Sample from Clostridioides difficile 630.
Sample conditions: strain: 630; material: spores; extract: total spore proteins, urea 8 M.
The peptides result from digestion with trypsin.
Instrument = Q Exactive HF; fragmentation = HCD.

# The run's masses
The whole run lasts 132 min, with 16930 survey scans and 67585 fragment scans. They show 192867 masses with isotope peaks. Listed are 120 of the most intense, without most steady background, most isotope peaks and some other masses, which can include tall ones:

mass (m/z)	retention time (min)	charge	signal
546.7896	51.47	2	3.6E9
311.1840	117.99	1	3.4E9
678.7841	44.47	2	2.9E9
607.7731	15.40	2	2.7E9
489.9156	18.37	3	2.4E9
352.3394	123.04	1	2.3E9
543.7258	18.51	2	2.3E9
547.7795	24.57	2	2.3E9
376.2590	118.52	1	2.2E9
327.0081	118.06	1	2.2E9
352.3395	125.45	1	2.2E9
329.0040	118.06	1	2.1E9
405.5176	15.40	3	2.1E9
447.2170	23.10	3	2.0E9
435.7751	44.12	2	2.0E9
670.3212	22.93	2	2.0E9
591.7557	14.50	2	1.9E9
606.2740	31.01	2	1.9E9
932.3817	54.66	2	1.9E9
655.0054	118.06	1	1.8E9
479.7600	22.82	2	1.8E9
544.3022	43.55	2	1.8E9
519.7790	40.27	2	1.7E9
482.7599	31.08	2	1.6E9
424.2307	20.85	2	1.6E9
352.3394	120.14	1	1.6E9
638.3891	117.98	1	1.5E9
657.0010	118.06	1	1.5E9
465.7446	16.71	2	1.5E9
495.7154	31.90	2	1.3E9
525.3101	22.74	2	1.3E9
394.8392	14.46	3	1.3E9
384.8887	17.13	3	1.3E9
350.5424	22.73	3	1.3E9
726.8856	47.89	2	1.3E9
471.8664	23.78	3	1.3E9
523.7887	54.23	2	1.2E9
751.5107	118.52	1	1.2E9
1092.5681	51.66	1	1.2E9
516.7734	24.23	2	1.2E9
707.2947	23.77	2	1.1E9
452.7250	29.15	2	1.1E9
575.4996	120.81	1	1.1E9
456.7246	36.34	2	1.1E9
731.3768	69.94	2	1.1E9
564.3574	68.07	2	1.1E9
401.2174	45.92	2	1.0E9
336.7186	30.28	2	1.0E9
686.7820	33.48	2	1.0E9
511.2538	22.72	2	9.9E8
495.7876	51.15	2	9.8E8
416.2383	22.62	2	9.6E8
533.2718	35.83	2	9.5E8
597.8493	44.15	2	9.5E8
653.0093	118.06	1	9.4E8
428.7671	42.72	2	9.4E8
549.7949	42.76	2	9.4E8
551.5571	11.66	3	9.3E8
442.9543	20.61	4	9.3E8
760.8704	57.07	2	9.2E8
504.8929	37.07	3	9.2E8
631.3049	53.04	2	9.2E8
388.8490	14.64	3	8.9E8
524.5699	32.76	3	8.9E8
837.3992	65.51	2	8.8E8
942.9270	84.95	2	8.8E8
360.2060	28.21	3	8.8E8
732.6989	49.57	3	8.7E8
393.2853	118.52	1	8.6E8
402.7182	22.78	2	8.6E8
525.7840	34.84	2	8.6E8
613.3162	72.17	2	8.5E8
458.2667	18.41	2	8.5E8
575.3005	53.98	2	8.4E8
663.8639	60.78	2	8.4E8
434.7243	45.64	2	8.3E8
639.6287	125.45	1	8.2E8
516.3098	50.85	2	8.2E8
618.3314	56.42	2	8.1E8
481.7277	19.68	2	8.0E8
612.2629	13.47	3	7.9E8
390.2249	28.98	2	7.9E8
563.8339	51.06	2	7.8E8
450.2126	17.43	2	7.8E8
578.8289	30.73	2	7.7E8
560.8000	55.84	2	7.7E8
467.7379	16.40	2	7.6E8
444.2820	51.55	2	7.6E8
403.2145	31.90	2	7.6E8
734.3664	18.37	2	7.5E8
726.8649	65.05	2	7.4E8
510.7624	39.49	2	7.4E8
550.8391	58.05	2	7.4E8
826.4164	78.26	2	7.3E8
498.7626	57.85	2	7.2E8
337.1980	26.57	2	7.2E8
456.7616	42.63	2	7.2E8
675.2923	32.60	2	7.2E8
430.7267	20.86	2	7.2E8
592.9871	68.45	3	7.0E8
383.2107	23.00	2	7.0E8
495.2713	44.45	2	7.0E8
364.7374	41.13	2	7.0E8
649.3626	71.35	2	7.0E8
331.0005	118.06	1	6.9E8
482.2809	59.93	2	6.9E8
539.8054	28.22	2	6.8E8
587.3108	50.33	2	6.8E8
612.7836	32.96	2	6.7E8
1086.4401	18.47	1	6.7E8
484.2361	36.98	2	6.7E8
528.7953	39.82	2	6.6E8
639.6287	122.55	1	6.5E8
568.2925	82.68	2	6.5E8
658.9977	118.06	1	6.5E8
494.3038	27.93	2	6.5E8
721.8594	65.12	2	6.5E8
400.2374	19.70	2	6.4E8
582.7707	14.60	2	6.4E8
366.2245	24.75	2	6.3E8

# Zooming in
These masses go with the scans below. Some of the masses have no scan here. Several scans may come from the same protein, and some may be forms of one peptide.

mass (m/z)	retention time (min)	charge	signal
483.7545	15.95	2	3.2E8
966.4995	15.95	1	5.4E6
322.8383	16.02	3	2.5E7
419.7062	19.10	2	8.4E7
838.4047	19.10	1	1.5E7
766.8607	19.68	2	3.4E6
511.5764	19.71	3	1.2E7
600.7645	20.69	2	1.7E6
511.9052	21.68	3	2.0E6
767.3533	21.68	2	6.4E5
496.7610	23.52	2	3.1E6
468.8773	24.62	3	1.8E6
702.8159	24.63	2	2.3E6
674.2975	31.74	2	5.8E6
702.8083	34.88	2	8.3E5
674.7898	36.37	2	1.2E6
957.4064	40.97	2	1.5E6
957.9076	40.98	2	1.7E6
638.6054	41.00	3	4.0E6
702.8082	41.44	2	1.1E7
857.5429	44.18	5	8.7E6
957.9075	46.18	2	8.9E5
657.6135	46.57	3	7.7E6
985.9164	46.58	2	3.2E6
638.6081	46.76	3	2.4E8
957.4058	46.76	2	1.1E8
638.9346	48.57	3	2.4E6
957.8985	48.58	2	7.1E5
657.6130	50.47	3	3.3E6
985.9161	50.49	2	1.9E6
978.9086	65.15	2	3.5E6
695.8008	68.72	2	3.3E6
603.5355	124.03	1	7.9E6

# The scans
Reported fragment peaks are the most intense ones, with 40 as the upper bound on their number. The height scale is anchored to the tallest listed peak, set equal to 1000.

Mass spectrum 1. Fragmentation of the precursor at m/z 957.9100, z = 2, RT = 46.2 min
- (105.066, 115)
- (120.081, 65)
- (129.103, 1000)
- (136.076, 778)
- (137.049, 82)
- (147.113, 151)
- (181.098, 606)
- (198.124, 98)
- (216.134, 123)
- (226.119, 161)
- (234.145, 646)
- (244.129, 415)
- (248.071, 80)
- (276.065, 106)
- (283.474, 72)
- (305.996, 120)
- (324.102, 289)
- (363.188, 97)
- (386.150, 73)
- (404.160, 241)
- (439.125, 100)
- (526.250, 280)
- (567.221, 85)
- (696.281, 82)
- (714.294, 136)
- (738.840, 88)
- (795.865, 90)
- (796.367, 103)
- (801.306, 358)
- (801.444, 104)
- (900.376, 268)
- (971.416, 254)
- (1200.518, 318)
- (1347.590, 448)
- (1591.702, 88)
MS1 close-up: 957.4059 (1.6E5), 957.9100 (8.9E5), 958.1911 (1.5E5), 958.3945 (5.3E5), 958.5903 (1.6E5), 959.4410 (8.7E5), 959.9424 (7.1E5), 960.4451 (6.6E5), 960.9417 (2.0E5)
Leading candidate: YC[+57.0215]DKFTQAVC[+57.0215]DYESK at M+1 (confidence 99%)
Matched peaks: F immonium 120.081, y1-H2O 129.103, Y immonium 136.076, y1 147.113, y2-H2O 216.134, y2 234.145, int. DK 244.129, int. C[+57.0215]D-CO 248.071, int. C[+57.0215]D 276.065, b2 324.102, y3 363.188, int. C[+57.0215]DK 404.160, b3 439.125, y4 526.250, b4 567.221, b5-H2O 696.281, b5 714.294, y13²⁺ 795.865, y13²⁺ iso1 796.367, y6 801.306, y7 900.376, y8 971.416, y10 1200.518, y11 1347.590

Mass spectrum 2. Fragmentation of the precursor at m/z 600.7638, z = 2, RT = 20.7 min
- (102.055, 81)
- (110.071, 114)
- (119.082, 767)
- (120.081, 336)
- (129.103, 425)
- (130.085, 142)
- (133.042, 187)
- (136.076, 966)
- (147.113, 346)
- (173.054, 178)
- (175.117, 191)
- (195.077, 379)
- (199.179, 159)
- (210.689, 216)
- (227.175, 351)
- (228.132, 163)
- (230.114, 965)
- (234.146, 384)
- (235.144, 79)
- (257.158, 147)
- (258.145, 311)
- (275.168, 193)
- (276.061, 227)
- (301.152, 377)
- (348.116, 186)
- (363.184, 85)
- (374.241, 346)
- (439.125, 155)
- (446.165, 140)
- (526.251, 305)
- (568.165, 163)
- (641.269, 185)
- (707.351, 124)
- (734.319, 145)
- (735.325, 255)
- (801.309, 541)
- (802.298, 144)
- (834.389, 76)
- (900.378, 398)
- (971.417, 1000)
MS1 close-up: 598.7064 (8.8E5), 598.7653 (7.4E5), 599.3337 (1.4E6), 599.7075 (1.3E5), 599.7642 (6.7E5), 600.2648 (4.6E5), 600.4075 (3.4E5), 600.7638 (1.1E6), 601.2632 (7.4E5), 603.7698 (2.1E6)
Leading candidate: TQAVC[+57.0215]DYESK (confidence 99%)
Matched peaks: E immonium 102.055, y1-H2O 129.103, y1-NH3 130.085, C(cam) immonium 133.042, Y immonium 136.076, y1 147.113, b2 230.114, y2 234.146, b3 301.152, y3 363.184, y4 526.251, y6 801.309, y7 900.378, y8 971.417

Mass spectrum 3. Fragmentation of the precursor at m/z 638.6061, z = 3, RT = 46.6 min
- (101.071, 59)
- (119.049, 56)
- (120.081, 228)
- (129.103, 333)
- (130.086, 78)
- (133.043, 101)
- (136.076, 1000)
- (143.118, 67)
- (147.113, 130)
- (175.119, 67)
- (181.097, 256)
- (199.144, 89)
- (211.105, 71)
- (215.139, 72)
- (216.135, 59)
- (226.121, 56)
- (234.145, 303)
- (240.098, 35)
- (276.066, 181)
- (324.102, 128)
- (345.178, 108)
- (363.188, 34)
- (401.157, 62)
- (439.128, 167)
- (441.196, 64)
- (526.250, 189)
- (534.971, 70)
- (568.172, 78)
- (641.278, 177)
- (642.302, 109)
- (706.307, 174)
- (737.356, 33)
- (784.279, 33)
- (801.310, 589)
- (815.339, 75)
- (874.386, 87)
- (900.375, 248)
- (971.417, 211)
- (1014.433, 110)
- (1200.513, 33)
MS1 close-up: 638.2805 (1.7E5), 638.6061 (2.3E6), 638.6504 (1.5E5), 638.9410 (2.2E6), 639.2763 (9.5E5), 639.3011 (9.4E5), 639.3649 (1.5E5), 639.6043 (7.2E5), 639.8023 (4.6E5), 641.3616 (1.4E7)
Relative to scan 2, the neutral mass is about 713.28 Da heavier. The peaks in common include that scan's y1, y2, y3, y4, y6, y7 and y8. Moved by the same mass: scan 2's b3 to 1014.433 (b8 here).
Leading candidate: YC[+57.0215]DKFTQAVC[+57.0215]DYESK (confidence 99%)
Matched peaks: Q immonium 101.071, F immonium 120.081, y1-H2O 129.103, y1-NH3 130.086, C(cam) immonium 133.043, Y immonium 136.076, y1 147.113, y2-H2O 216.135, y2 234.145, int. C[+57.0215]D 276.066, b2 324.102, y3-H2O 345.178, y3 363.188, y6²⁺ 401.157, b3 439.128, y4 526.250, int. C[+57.0215]DYE 568.172, y5 641.278, y6-NH3 784.279, y6 801.310, b6 815.339, y7 900.375, y8 971.417, b8 1014.433, y10 1200.513

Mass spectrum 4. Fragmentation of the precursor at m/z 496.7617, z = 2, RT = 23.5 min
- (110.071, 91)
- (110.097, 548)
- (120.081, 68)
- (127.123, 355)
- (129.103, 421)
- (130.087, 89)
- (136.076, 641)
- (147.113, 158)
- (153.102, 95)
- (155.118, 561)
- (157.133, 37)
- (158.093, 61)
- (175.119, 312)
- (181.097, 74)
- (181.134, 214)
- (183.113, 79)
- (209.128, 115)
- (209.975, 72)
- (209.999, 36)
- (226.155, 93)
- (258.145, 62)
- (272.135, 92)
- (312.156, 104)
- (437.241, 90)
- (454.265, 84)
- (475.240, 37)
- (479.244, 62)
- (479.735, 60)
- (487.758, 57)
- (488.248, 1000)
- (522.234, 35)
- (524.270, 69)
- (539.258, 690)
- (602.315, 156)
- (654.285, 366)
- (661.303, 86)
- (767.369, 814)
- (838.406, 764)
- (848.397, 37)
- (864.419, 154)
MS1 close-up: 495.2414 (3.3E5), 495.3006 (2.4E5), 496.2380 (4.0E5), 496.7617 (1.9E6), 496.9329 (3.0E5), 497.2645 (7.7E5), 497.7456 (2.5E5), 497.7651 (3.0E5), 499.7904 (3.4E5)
Leading candidate: [+26.0157]-KALDSYNR (confidence 90%)
Matched peaks: a1 127.123, Y immonium 136.076, b1 155.118, y1-NH3 158.093, y1 175.119, b2-NH3 209.128, b2 226.155, y2-NH3 272.135, b4-NH3 437.241, b4 454.265, p-H2O²⁺ 487.758, p-NH3²⁺ 488.248, y4-NH3 522.234, b5-NH3 524.270, y4 539.258, y5 654.285, y6 767.369, y7 838.406

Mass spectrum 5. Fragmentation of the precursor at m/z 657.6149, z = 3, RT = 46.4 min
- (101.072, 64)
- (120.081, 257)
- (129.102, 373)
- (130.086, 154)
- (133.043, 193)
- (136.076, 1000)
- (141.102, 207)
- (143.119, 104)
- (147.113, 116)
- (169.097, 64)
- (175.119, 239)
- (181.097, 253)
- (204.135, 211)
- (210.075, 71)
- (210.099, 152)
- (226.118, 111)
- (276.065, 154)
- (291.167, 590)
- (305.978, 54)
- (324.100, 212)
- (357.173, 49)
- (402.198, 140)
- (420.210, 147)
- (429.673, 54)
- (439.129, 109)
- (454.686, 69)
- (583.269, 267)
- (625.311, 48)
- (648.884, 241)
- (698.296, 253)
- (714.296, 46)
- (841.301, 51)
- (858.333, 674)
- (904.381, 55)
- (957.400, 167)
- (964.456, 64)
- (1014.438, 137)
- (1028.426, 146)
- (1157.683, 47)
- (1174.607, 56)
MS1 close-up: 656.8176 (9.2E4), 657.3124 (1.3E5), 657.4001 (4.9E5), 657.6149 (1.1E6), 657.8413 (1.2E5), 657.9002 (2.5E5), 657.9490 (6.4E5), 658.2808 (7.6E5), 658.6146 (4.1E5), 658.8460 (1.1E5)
Leading candidate: YC[+57.0215]DKFTQAVC[+57.0215]DYE[+57.0215]SK (confidence 25%); or YC[+57.0215]DKFTQAVC[+57.0215]DYESK[+57.0215] (confidence 15%)
Positional isomers that this scan does not fully resolve.
Matched peaks (first sequence): Q immonium 101.072, F immonium 120.081, y1-H2O 129.102, y1-NH3 130.086, C(cam) immonium 133.043, Y immonium 136.076, y1 147.113, int. C[+57.0215]D 276.065, b2 324.100, y3-H2O 402.198, y3 420.210, y6²⁺ 429.673, b3 439.129, y4 583.269, y5 698.296, b5 714.296, y6-NH3 841.301, y6 858.333, y14²⁺ 904.381, y7 957.400, b8 1014.438, y8 1028.426

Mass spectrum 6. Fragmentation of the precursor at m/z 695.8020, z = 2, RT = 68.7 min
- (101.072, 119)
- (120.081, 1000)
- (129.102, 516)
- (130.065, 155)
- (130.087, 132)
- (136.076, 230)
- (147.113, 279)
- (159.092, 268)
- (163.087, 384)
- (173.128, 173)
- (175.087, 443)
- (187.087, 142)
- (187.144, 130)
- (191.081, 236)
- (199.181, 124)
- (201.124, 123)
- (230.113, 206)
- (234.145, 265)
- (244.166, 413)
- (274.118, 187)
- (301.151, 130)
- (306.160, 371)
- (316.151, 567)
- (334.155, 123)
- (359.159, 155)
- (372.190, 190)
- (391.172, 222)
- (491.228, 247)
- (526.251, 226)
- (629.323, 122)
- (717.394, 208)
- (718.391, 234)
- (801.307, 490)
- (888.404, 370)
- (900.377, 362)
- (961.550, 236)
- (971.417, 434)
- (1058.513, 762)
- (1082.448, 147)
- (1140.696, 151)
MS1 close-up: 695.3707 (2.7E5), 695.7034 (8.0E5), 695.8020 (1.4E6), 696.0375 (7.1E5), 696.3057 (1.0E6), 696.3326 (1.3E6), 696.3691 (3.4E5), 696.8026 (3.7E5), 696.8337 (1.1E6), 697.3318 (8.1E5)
Against scan 2, this peptide measures about 190.08 Da heavier. Recurring here: scan 2's y1, y2, y4, y6, y7 and y8. Moved by the same mass: that scan's b3 to 491.228 (b4 here).
Leading candidate: [+43.0058]-FTQAVC[+57.0215]DYESK (confidence 90%)
Matched peaks: Q immonium 101.072, F immonium 120.081, y1-H2O 129.102, y1-NH3 130.087, Y immonium 136.076, y1 147.113, a1 163.087, b1 191.081, int. TQ 230.113, y2 234.145, b2-H2O 274.118, int. TQA 301.151, b4 491.228, y4 526.251, y6 801.307, y7 900.377, y8 971.417, y9-NH3 1082.448

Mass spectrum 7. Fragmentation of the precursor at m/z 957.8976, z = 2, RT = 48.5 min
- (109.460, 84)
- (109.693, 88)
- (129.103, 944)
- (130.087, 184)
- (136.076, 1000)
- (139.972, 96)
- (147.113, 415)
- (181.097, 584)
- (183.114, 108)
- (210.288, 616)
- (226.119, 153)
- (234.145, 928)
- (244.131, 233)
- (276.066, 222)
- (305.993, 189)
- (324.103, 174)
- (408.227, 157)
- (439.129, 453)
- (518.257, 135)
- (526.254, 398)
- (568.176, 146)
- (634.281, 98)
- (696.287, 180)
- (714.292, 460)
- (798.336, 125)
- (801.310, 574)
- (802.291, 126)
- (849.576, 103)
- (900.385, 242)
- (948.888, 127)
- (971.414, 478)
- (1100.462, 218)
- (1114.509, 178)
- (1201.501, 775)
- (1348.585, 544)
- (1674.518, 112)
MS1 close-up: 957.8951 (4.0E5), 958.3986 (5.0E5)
Relative to scan 3, the neutral mass is about 0.98 Da heavier. Shared peaks include scan 3's b2, b3, y1, y2, y4, y6, y7 and y8. Moved by the same mass: that scan's y10 to 1201.501.
Leading candidate: YC[+57.0215]DKFTQ[+0.9840]AVC[+57.0215]DYESK (confidence 99%)
Matched peaks: y1-H2O 129.103, y1-NH3 130.087, Y immonium 136.076, y1 147.113, y2 234.145, int. DK 244.131, int. C[+57.0215]D 276.066, b2 324.103, b3 439.129, y4 526.254, int. C[+57.0215]DYE 568.176, b5-H2O 696.287, b5 714.292, y6 801.310, y7 900.385, p-H2O²⁺ 948.888, y8 971.414, y9 1100.462, b9 1114.509, y10 1201.501, y11 1348.585

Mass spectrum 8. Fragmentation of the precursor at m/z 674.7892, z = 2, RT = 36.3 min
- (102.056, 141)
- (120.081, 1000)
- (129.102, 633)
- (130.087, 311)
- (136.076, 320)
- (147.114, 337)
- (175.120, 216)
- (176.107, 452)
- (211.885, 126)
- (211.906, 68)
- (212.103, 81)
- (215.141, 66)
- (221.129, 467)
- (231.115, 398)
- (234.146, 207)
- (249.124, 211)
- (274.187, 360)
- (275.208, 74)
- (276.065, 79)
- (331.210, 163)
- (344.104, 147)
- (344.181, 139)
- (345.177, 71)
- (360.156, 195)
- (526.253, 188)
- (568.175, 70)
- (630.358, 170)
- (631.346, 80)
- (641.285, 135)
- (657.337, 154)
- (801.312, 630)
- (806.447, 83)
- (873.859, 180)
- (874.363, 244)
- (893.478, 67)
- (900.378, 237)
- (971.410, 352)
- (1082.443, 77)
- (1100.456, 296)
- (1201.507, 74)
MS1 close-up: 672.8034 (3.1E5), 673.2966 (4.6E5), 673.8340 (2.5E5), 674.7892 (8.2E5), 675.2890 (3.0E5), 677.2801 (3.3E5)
Against scan 7, the neutral mass is about 566.22 Da lighter. The peaks in common include that scan's y1, y2, y4, y6, y7, y8, y9 and y10.
Leading candidate: FTQ[+0.9840]AVC[+57.0215]DYESK (confidence 99%)
Matched peaks: E immonium 102.056, F immonium 120.081, y1-H2O 129.102, y1-NH3 130.087, Y immonium 136.076, y1 147.114, a2 221.129, b2-H2O 231.115, y2 234.146, b2 249.124, int. C[+57.0215]D 276.065, y3-H2O 345.177, b3-H2O 360.156, y4 526.253, int. C[+57.0215]DYE 568.175, y5 641.285, y6 801.312, y7 900.378, y8 971.410, y9-H2O 1082.443, y9 1100.456, y10 1201.507

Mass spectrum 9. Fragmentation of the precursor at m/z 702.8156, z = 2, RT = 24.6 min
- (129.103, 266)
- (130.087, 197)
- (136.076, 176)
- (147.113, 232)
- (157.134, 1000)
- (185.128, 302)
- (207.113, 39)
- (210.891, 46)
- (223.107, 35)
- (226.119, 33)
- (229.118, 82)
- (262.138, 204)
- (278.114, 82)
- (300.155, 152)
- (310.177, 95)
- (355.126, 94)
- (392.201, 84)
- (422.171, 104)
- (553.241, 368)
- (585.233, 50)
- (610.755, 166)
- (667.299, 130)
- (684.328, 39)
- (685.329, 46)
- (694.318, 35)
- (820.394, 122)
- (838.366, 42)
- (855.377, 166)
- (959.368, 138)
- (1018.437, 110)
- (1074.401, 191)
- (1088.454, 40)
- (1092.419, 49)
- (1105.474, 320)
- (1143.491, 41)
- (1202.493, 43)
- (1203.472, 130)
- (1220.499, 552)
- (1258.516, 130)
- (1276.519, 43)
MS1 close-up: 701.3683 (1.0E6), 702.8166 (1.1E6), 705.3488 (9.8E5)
Leading candidate: ALDSYNRYC[+57.0215]DK (confidence 99%)
Matched peaks: y1-H2O 129.103, y1-NH3 130.087, Y immonium 136.076, y1 147.113, a2 157.134, b2 185.128, int. LD 229.118, y2 262.138, int. YN 278.114, b3 300.155, y3 422.171, y8²⁺ 553.241, y4 585.233, y9²⁺ 610.755, y10²⁺ 667.299, b7 820.394, y6 855.377, y7 1018.437, y8-NH3 1088.454, y8 1105.474, b9 1143.491, y9-H2O 1202.493, y9-NH3 1203.472, y9 1220.499, b10 1258.516

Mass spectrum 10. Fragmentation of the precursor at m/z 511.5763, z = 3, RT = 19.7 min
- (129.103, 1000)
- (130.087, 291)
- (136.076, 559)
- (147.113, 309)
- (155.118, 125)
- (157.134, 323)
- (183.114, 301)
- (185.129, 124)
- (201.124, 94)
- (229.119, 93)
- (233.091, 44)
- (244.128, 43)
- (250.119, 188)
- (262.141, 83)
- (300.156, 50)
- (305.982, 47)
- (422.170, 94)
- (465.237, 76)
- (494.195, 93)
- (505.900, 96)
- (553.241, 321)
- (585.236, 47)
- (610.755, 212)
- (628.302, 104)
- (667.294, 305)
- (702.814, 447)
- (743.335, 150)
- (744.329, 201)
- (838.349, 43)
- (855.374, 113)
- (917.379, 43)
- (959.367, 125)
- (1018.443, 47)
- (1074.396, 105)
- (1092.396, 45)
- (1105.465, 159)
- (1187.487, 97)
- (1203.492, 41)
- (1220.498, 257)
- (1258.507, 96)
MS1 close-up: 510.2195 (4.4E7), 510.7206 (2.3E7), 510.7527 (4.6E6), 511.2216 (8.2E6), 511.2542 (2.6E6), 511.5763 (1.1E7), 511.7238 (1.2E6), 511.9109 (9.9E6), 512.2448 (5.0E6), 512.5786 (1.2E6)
Compared with scan 9, the neutral mass is about 128.09 Da heavier. Shared peaks include scan 9's y4, y6, y7, y8, y8²⁺, y9, y9²⁺ and y10²⁺.
Leading candidate: KALDSYNRYC[+57.0215]DK (confidence 99%)
Matched peaks: y1-H2O 129.103, y1-NH3 130.087, Y immonium 136.076, y1 147.113, int. AL-CO 157.134, b2-NH3 183.114, int. AL 185.129, int. LD-CO 201.124, int. LD 229.119, y2-H2O 244.128, y2 262.141, int. ALD 300.156, y3 422.170, p-NH3³⁺ 505.900, y8²⁺ 553.241, y4 585.236, y9²⁺ 610.755, y10²⁺ 667.294, y11²⁺ 702.814, y6-NH3 838.349, y6 855.374, y7 1018.443, y8 1105.465, y9-NH3 1203.492, y9 1220.498

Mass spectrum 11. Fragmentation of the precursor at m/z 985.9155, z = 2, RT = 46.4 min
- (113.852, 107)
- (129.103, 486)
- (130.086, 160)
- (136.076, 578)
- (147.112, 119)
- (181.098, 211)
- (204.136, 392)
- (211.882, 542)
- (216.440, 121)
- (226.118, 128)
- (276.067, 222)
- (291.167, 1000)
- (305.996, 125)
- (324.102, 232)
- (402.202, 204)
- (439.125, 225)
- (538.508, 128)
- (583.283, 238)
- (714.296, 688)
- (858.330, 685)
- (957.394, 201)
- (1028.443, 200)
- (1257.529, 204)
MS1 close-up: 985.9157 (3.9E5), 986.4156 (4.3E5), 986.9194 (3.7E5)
Leading candidate: YC[+57.0215]DKFTQAVC[+57.0215]DYESK[+57.0215] (confidence 45%); or YC[+57.0215]DKFTQAVC[+57.0215]DYE[+57.0215]SK (confidence 15%)
Positional isomers that this scan does not fully resolve.
Matched peaks (first sequence): Y immonium 136.076, y1 204.136, int. C[+57.0215]D 276.067, y2 291.167, b2 324.102, y3-H2O 402.202, b3 439.125, y4 583.283, b5 714.296, y6 858.330, y7 957.394, y8 1028.443, y10 1257.529

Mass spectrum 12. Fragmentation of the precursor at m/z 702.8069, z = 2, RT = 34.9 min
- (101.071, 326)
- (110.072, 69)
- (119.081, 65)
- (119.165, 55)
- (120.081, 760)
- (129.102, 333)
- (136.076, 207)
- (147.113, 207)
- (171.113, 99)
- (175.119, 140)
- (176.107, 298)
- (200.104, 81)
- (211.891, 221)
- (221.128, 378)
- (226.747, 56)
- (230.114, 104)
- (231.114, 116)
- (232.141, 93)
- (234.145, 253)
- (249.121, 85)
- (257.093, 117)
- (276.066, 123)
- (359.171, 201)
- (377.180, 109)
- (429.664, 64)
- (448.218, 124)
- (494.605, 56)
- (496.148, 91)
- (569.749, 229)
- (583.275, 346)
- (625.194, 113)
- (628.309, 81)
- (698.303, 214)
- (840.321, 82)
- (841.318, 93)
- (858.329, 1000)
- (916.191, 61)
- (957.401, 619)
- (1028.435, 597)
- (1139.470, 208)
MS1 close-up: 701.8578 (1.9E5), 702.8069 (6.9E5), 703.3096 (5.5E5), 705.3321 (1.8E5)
Relative to scan 8, the neutral mass is about 56.04 Da heavier. The peaks in common include scan 8's b2, y1 and y2.
Leading candidate: FTQAVC[+57.0215]DYE[+57.0215]SK (confidence 70%)
Matched peaks: Q immonium 101.071, F immonium 120.081, y1-H2O 129.102, Y immonium 136.076, y1 147.113, int. AV 171.113, int. QA 200.104, a2 221.128, int. TQ 230.114, b2-H2O 231.114, y2 234.145, b2 249.121, int. C[+57.0215]D 276.066, b3-H2O 359.171, b3 377.180, y6²⁺ 429.664, b4 448.218, y9-H2O²⁺ 569.749, y4 583.275, int. C[+57.0215]DYE[+57.0215] 625.194, y5 698.303, y6-H2O 840.321, y6-NH3 841.318, y6 858.329, y7 957.401, y8 1028.435, y9-NH3 1139.470

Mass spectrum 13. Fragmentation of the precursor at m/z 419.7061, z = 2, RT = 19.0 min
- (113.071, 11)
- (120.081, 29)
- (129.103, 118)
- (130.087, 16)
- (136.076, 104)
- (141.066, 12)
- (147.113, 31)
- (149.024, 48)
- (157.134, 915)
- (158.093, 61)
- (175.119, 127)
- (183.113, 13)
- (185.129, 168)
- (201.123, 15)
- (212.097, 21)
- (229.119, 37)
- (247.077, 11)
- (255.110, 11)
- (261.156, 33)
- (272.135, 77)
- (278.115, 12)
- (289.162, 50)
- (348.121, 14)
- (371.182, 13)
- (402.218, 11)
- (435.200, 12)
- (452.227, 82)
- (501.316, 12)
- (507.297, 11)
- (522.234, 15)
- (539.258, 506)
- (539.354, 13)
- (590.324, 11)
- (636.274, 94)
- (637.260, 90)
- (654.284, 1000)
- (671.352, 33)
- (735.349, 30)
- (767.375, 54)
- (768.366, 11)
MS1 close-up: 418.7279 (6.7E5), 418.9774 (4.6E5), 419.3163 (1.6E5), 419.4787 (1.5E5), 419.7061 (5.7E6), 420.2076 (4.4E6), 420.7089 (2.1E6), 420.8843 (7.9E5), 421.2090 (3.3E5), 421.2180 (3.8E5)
Compared with scan 9, the neutral mass is about 566.22 Da lighter. Recurring here: scan 9's b2. Moved by the same mass: that scan's y6 to 289.162 (y2 here), y7 to 452.227 (y3 here), y8 to 539.258 (y4 here), y9 to 654.284 (y5 here).
Leading candidate: ALDSYNR (confidence 99%)
Matched peaks: Y immonium 136.076, a2 157.134, y1-NH3 158.093, y1 175.119, b2 185.129, int. LD-CO 201.123, int. LD 229.119, y2-NH3 272.135, int. YN 278.115, y2 289.162, y3-NH3 435.200, y3 452.227, y4-NH3 522.234, y4 539.258, y5-H2O 636.274, y5-NH3 637.260, y5 654.284, y6 767.375

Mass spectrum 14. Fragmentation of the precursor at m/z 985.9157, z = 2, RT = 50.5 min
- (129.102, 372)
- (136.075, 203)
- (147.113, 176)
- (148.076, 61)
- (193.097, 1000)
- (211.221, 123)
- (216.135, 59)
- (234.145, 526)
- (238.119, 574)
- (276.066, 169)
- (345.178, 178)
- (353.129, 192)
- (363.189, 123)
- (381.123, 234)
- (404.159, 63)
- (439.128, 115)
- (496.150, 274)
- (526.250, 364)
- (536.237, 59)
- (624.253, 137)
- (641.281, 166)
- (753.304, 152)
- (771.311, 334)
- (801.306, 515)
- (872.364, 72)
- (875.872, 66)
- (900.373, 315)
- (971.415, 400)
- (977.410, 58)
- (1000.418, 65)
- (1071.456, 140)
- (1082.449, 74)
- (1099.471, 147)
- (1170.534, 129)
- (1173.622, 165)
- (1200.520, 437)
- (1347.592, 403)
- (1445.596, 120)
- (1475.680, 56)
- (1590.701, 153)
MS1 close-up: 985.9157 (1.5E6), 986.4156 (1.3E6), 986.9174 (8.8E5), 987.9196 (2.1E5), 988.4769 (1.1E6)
Relative to scan 3, this peptide measures about 57.02 Da heavier. Shared peaks include that scan's y2, y3, y4, y5, y6, y7, y8 and y10. Moved by the same mass: that scan's b2 to 381.123, b3 to 496.150, b6 to 872.364, b8 to 1071.456.
Leading candidate: [+57.0215]-YC[+57.0215]DKFTQAVC[+57.0215]DYESK (confidence 85%)
Matched peaks: y1-H2O 129.102, Y immonium 136.075, y1 147.113, a1 193.097, y2-H2O 216.135, y2 234.145, int. C[+57.0215]D 276.066, y3-H2O 345.178, a2 353.129, y3 363.189, b2 381.123, int. C[+57.0215]DK 404.159, int. C[+57.0215]DY 439.128, b3 496.150, y4 526.250, b8²⁺ 536.237, b4 624.253, y5 641.281, b5-H2O 753.304, b5 771.311, y6 801.306, b6 872.364, y14²⁺ 875.872, y7 900.373, y8 971.415, p-NH3²⁺ 977.410, b7 1000.418, b8 1071.456, y9-NH3 1082.449, y9 1099.471, b9 1170.534, y10 1200.520, y11 1347.592, b11 1445.596, y12 1475.680, y13 1590.701

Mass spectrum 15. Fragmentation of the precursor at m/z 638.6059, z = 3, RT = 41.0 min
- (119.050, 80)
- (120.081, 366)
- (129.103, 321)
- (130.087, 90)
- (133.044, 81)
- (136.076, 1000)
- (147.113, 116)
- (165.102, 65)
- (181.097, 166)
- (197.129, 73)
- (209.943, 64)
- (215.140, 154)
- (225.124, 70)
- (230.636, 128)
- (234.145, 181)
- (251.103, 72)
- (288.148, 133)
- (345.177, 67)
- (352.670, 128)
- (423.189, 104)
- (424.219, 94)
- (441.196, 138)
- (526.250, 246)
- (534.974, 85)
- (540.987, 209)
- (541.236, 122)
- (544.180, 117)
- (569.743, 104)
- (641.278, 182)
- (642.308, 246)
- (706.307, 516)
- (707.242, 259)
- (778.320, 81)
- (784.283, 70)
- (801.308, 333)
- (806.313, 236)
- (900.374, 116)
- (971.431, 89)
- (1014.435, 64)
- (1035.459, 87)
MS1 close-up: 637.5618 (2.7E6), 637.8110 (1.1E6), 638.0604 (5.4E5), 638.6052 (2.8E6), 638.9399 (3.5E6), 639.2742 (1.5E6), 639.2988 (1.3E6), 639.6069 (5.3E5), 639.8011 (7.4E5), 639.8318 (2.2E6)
The same precursor as scan 3, but 6 min earlier. Recurring here: scan 3's b8, y1, y2, y4, y5, y6 and y7.
Leading candidate: YC[+57.0215]DKFTQAVC[+57.0215]DYESK (confidence 99%)
Matched peaks: F immonium 120.081, y1-H2O 129.103, y1-NH3 130.087, C(cam) immonium 133.044, Y immonium 136.076, y1 147.113, y2 234.145, y3-H2O 345.177, y4 526.250, y9-H2O²⁺ 541.236, y5 641.278, y6-NH3 784.283, y6 801.308, y7 900.374, b8 1014.435

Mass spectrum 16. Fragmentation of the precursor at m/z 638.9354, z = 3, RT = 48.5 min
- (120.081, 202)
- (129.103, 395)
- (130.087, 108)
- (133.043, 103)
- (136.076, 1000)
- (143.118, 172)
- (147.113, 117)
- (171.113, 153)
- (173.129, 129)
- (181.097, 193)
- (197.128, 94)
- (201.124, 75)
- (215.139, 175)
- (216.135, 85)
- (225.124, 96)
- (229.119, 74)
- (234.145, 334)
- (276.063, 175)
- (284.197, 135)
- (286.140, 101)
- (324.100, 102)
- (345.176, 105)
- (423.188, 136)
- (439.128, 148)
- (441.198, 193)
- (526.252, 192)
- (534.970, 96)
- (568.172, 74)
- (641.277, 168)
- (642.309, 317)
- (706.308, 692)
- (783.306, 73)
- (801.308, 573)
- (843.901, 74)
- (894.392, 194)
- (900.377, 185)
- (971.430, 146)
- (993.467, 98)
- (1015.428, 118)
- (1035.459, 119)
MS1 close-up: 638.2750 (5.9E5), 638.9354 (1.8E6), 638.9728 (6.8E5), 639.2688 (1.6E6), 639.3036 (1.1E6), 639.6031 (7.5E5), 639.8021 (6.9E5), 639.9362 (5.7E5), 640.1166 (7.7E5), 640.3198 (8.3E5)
Same neutral mass as scan 7, at another charge and at about the same time. Shared peaks include that scan's b2, b3, y1, y2, y4, y6 and y7.
Leading candidate: YC[+57.0215]DKFTQ[+0.9840]AVC[+57.0215]DYESK (confidence 75%); or YC[+57.0215]DKFTQAVC[+57.0215]DYESK at M+1 (confidence 5%)
The extra dalton could be deamidation or an isotope peak.
Matched peaks (first sequence): F immonium 120.081, y1-H2O 129.103, y1-NH3 130.087, C(cam) immonium 133.043, Y immonium 136.076, int. AV-CO 143.118, y1 147.113, int. AV 171.113, y2-H2O 216.135, y2 234.145, int. C[+57.0215]D 276.063, b2 324.100, y3-H2O 345.176, b3 439.128, y4 526.252, int. C[+57.0215]DYE 568.172, y5 641.277, y6-H2O 783.306, y6 801.308, y7 900.377, b8 1015.428

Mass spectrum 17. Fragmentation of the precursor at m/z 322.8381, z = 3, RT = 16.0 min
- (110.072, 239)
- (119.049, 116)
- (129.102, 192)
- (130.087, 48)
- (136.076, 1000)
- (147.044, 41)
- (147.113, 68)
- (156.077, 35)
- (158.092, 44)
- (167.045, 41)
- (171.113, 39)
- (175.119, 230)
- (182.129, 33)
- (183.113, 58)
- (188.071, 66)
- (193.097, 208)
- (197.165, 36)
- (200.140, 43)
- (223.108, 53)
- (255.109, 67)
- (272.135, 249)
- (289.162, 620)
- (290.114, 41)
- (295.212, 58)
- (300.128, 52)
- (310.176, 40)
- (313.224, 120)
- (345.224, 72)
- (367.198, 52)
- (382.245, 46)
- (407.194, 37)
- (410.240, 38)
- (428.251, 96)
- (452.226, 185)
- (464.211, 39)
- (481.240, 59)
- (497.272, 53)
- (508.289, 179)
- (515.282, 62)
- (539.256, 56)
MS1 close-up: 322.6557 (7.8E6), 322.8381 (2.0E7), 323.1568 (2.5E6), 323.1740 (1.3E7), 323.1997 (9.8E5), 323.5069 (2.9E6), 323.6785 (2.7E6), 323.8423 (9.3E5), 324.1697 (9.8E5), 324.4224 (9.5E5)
Against scan 4, the neutral mass is about 26.02 Da lighter. Shared peaks include that scan's y1 and y4. Moved by the same mass: that scan's b2 to 200.140, b4 to 428.251.
Leading candidate: KALDSYNR (confidence 99%)
Matched peaks: Y immonium 136.076, y1-NH3 158.092, y1 175.119, b2-H2O 182.129, b2-NH3 183.113, b2 200.140, y2-NH3 272.135, y2 289.162, b3-H2O 295.212, b3 313.224, b4-H2O 410.240, b4 428.251, y3 452.226, b5-H2O 497.272, b5 515.282, y4 539.256

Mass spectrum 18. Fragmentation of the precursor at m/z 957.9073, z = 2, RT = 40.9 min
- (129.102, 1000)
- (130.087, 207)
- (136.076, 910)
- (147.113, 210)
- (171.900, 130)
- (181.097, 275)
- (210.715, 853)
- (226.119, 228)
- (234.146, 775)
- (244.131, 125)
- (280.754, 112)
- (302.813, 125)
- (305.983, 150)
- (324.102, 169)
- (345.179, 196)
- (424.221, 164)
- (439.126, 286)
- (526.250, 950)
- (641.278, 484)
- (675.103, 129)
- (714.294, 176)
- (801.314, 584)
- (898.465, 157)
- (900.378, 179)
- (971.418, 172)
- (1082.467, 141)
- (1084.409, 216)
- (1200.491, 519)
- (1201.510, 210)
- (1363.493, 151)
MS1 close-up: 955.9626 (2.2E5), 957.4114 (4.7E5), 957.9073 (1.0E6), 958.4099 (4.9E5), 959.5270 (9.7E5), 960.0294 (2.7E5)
Leading candidate: YC[+57.0215]DKFTQAVC[+57.0215]DYESK at M+1 (confidence 95%)
Matched peaks: y1-H2O 129.102, y1-NH3 130.087, Y immonium 136.076, y1 147.113, y2 234.146, int. DK 244.131, b2 324.102, y3-H2O 345.179, b3 439.126, y4 526.250, y5 641.278, b5 714.294, y6 801.314, y7 900.378, y8 971.418

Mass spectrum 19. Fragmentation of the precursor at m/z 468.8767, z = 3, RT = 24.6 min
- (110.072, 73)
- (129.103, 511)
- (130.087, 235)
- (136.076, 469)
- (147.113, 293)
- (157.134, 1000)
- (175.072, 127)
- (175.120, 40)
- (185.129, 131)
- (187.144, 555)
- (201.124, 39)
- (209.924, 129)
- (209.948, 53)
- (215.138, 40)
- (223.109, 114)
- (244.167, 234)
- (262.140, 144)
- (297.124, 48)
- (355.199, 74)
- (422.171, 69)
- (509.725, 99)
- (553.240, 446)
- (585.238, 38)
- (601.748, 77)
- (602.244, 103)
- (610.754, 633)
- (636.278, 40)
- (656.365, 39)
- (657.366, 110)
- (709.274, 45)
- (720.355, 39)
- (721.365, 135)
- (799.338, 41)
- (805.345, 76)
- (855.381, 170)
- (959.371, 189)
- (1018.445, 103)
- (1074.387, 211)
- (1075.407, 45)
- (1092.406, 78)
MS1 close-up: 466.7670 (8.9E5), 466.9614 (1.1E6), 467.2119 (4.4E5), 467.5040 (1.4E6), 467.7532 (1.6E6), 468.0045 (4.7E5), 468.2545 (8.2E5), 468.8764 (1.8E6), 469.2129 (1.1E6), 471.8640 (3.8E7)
Same neutral mass as scan 9, at another charge and at about the same time. The peaks in common include scan 9's y1, y2, y3, y4, y6, y7, y8²⁺ and y9²⁺.
Leading candidate: ALDSYNRYC[+57.0215]DK (confidence 99%)
Matched peaks: y1-H2O 129.103, y1-NH3 130.087, Y immonium 136.076, y1 147.113, a2 157.134, b2 185.129, y2 262.140, y3 422.171, y7²⁺ 509.725, y8²⁺ 553.240, y4 585.238, y9-H2O²⁺ 601.748, y9-NH3²⁺ 602.244, y9²⁺ 610.754, y6 855.381, y7 1018.445

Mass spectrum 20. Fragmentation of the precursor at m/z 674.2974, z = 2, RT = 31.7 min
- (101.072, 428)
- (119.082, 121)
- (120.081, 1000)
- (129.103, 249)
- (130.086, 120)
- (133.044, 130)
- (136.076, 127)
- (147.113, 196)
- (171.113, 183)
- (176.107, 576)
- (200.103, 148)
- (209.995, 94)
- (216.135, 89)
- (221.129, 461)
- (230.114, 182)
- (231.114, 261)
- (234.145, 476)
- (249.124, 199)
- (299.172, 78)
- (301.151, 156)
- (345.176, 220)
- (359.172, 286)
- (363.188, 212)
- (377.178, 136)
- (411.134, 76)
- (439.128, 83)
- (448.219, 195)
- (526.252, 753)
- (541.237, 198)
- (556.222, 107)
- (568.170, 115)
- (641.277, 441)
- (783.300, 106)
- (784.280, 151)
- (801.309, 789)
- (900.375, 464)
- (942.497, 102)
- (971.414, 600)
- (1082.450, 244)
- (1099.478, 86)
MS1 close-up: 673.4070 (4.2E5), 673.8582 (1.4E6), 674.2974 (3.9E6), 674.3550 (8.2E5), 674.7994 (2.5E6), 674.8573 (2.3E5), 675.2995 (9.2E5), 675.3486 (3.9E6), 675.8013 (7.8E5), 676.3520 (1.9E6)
Relative to scan 8, this peptide measures about 0.98 Da lighter. The peaks in common include that scan's b2, y1, y2, y4, y5, y6, y7 and y8. Shifted by that mass: that scan's y9 to 1099.478.
Leading candidate: FTQAVC[+57.0215]DYESK (confidence 99%)
Matched peaks: Q immonium 101.072, F immonium 120.081, y1-H2O 129.103, y1-NH3 130.086, C(cam) immonium 133.044, Y immonium 136.076, y1 147.113, int. AV 171.113, int. QA 200.103, y2-H2O 216.135, a2 221.129, int. TQ 230.114, b2-H2O 231.114, y2 234.145, b2 249.124, int. QAV 299.172, int. TQA 301.151, y3-H2O 345.176, b3-H2O 359.172, y3 363.188, b3 377.178, int. C[+57.0215]DY 439.128, b4 448.219, y4 526.252, y9-H2O²⁺ 541.237, int. C[+57.0215]DYE 568.170, y5 641.277, y6-H2O 783.300, y6-NH3 784.280, y6 801.309, y7 900.375, y8 971.414, y9-NH3 1082.450, y9 1099.478

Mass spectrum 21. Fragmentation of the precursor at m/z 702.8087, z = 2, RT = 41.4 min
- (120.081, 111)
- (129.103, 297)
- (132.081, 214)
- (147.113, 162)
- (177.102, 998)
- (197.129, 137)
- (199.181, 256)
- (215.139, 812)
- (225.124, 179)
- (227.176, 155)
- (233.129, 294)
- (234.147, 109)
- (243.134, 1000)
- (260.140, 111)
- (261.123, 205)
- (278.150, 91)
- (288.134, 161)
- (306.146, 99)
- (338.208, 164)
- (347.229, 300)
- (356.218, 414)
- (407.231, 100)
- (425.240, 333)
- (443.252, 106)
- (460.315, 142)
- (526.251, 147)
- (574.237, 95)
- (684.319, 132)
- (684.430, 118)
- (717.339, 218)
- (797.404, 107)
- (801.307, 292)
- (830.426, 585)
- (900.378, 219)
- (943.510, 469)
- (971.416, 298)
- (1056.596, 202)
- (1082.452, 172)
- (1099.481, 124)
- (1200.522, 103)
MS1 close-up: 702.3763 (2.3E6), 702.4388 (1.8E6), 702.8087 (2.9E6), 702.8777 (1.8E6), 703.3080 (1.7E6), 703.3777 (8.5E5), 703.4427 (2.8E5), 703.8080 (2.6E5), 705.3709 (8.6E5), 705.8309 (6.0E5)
Relative to scan 20, the neutral mass is about 57.02 Da heavier. The peaks in common include scan 20's y1, y2, y4, y6, y7, y8 and y9. Moved by the same mass: that scan's b2 to 306.146.
Leading candidate: [+57.0215]-FTQAVC[+57.0215]DYESK (confidence 85%)
Matched peaks: F immonium 120.081, y1-H2O 129.103, y1 147.113, a1 177.102, y2 234.147, a2 278.150, b2-H2O 288.134, b2 306.146, y4 526.251, y6 801.307, y7 900.378, y8 971.416, y9-NH3 1082.452, y9 1099.481, y10 1200.522

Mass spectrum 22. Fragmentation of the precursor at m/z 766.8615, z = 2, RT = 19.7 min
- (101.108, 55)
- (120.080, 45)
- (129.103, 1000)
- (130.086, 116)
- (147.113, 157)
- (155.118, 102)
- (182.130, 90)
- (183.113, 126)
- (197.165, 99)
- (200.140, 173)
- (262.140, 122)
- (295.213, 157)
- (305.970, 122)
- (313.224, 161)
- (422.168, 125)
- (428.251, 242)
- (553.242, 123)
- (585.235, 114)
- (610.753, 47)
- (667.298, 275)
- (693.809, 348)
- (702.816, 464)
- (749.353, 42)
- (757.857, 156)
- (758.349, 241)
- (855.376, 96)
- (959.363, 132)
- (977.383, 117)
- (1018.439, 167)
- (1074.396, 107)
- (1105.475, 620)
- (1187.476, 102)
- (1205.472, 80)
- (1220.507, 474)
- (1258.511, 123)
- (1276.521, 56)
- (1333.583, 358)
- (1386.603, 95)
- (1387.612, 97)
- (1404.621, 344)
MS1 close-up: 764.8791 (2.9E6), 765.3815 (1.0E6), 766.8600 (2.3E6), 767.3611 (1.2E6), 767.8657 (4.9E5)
Same neutral mass as scan 10, at another charge and at about the same time. Shared peaks include that scan's y6, y7, y8, y8²⁺, y9, y9²⁺, y10²⁺ and y11²⁺.
Leading candidate: KALDSYNRYC[+57.0215]DK (confidence 99%)
Matched peaks: a1 101.108, y1-H2O 129.103, y1-NH3 130.086, y1 147.113, b2-H2O 182.130, b2-NH3 183.113, b2 200.140, y2 262.140, b3-H2O 295.213, b3 313.224, y3 422.168, b4 428.251, y8²⁺ 553.242, y4 585.235, y9²⁺ 610.753, y10²⁺ 667.298, b11²⁺ 693.809, y11²⁺ 702.816, p-H2O²⁺ 757.857, p-NH3²⁺ 758.349, y6 855.376, y7 1018.439, y8 1105.475, y9 1220.507, y10 1333.583, b11 1386.603, b11 iso1 1387.612, y11 1404.621

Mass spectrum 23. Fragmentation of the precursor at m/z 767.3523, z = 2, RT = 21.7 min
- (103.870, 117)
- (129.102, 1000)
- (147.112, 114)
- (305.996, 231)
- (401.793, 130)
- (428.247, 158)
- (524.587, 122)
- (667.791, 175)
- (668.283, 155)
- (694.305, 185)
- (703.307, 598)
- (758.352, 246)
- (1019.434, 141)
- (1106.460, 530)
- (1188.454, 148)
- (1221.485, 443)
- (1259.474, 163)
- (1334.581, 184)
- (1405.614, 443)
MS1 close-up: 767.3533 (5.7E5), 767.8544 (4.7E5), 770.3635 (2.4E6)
Relative to scan 22, this peptide measures about 0.98 Da heavier. Shared peaks include that scan's b4 and y1. Shifted by that mass, divided by the ion's charge: that scan's b11²⁺ to 694.305, y7 to 1019.434, y8 to 1106.460, y9 to 1221.485, y10 to 1334.581.
Leading candidate: KALDSYN[+0.9840]RYC[+57.0215]DK (confidence 90%)
Matched peaks: y1-H2O 129.102, y1 147.112, b4 428.247, y10²⁺ 667.791, b11²⁺ 694.305, y11²⁺ 703.307, p-H2O²⁺ 758.352, y7 1019.434, y8 1106.460, y9 1221.485, y10 1334.581, y11 1405.614

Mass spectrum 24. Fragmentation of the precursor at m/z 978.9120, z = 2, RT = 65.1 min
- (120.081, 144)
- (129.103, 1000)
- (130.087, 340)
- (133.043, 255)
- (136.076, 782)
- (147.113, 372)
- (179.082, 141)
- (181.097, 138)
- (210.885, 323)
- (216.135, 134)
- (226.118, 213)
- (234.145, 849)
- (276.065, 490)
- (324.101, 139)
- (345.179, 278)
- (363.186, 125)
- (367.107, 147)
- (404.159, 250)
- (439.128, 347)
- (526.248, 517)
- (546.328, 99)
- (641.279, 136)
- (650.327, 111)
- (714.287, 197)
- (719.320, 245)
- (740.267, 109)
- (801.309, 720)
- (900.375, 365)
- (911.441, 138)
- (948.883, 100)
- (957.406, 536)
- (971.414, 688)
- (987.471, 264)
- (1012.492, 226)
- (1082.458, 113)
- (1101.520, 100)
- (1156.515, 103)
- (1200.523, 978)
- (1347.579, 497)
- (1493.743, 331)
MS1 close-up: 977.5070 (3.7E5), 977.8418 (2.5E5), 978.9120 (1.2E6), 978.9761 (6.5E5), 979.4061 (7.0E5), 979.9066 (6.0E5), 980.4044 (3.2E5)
Against scan 14, the neutral mass is about 14.01 Da lighter. The peaks in common include scan 14's y3, y4, y5, y6, y7, y8, y10 and y11. Moved by the same mass: scan 14's b2 to 367.107, b9 to 1156.515.
Leading candidate: [+43.0058]-YC[+57.0215]DKFTQAVC[+57.0215]DYESK (confidence 80%); or YC[+57.0215]DK[+43.0058]FTQAVC[+57.0215]DYESK (confidence 5%)
Positional isomers that this scan does not fully resolve.
Matched peaks (first sequence): F immonium 120.081, y1-H2O 129.103, y1-NH3 130.087, C(cam) immonium 133.043, Y immonium 136.076, y1 147.113, a1 179.082, y2-H2O 216.135, y2 234.145, int. C[+57.0215]D 276.065, y3-H2O 345.179, y3 363.186, b2 367.107, int. C[+57.0215]DK 404.159, int. C[+57.0215]DY 439.128, y4 526.248, y5 641.279, b5-NH3 740.267, y6 801.309, y7 900.375, y8 971.414, y9-NH3 1082.458, b9 1156.515, y10 1200.523, y11 1347.579

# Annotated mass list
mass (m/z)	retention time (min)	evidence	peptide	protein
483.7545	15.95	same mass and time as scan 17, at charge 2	KALDSYNR	cotF
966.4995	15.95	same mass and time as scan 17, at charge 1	KALDSYNR	cotF
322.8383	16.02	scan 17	KALDSYNR	cotF
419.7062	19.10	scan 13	ALDSYNR	cotF
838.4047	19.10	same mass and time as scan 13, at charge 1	ALDSYNR	cotF
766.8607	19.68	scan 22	KALDSYNRYC[+57.0215]DK	cotF
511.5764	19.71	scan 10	KALDSYNRYC[+57.0215]DK	cotF
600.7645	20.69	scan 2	TQAVC[+57.0215]DYESK	cotF
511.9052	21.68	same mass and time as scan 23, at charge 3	KALDSYN[+0.9840]RYC[+57.0215]DK	cotF
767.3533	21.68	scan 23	KALDSYN[+0.9840]RYC[+57.0215]DK	cotF
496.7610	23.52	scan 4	[+26.0157]-KALDSYNR	cotF
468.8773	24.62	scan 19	ALDSYNRYC[+57.0215]DK	cotF
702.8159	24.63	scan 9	ALDSYNRYC[+57.0215]DK	cotF
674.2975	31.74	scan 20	FTQAVC[+57.0215]DYESK	cotF
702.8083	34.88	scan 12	FTQAVC[+57.0215]DYE[+57.0215]SK (uncertain)	cotF, if the peptide is right
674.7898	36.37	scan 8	FTQ[+0.9840]AVC[+57.0215]DYESK	cotF
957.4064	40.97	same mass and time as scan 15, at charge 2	YC[+57.0215]DKFTQAVC[+57.0215]DYESK	cotF
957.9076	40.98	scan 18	YC[+57.0215]DKFTQAVC[+57.0215]DYESK at M+1	cotF
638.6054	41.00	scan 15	YC[+57.0215]DKFTQAVC[+57.0215]DYESK	cotF
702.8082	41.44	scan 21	[+57.0215]-FTQAVC[+57.0215]DYESK	cotF
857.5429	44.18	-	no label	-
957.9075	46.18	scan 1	YC[+57.0215]DKFTQAVC[+57.0215]DYESK at M+1	cotF
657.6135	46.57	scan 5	YC[+57.0215]DKFTQAVC[+57.0215]DYE[+57.0215]SK (only a guess)	cotF, if the peptide is right
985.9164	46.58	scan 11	YC[+57.0215]DKFTQAVC[+57.0215]DYESK[+57.0215] (only a guess)	cotF, if the peptide is right
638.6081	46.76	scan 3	YC[+57.0215]DKFTQAVC[+57.0215]DYESK	cotF
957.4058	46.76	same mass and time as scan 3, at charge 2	YC[+57.0215]DKFTQAVC[+57.0215]DYESK	cotF
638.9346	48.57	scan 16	YC[+57.0215]DKFTQ[+0.9840]AVC[+57.0215]DYESK (uncertain)	cotF, if the peptide is right
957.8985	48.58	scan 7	YC[+57.0215]DKFTQ[+0.9840]AVC[+57.0215]DYESK	cotF
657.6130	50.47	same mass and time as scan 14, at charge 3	[+57.0215]-YC[+57.0215]DKFTQAVC[+57.0215]DYESK	cotF
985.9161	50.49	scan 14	[+57.0215]-YC[+57.0215]DKFTQAVC[+57.0215]DYESK	cotF
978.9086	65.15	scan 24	[+43.0058]-YC[+57.0215]DKFTQAVC[+57.0215]DYESK (site uncertain)	cotF
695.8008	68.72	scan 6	[+43.0058]-FTQAVC[+57.0215]DYESK	cotF
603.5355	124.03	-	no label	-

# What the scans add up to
- Scans 1, 2, 3, 4, 6, 7, 8, 9, 10, 13, 14, 15, 17, 18, 19, 20, 21, 22, 23 and 24: 7 peptides of Spore coat peptide assembly protein CotF (cotF, Q189E5). These scans cover residues 34-56 of its 87 residues. Scans 5, 11, 12 and 16 may belong here too.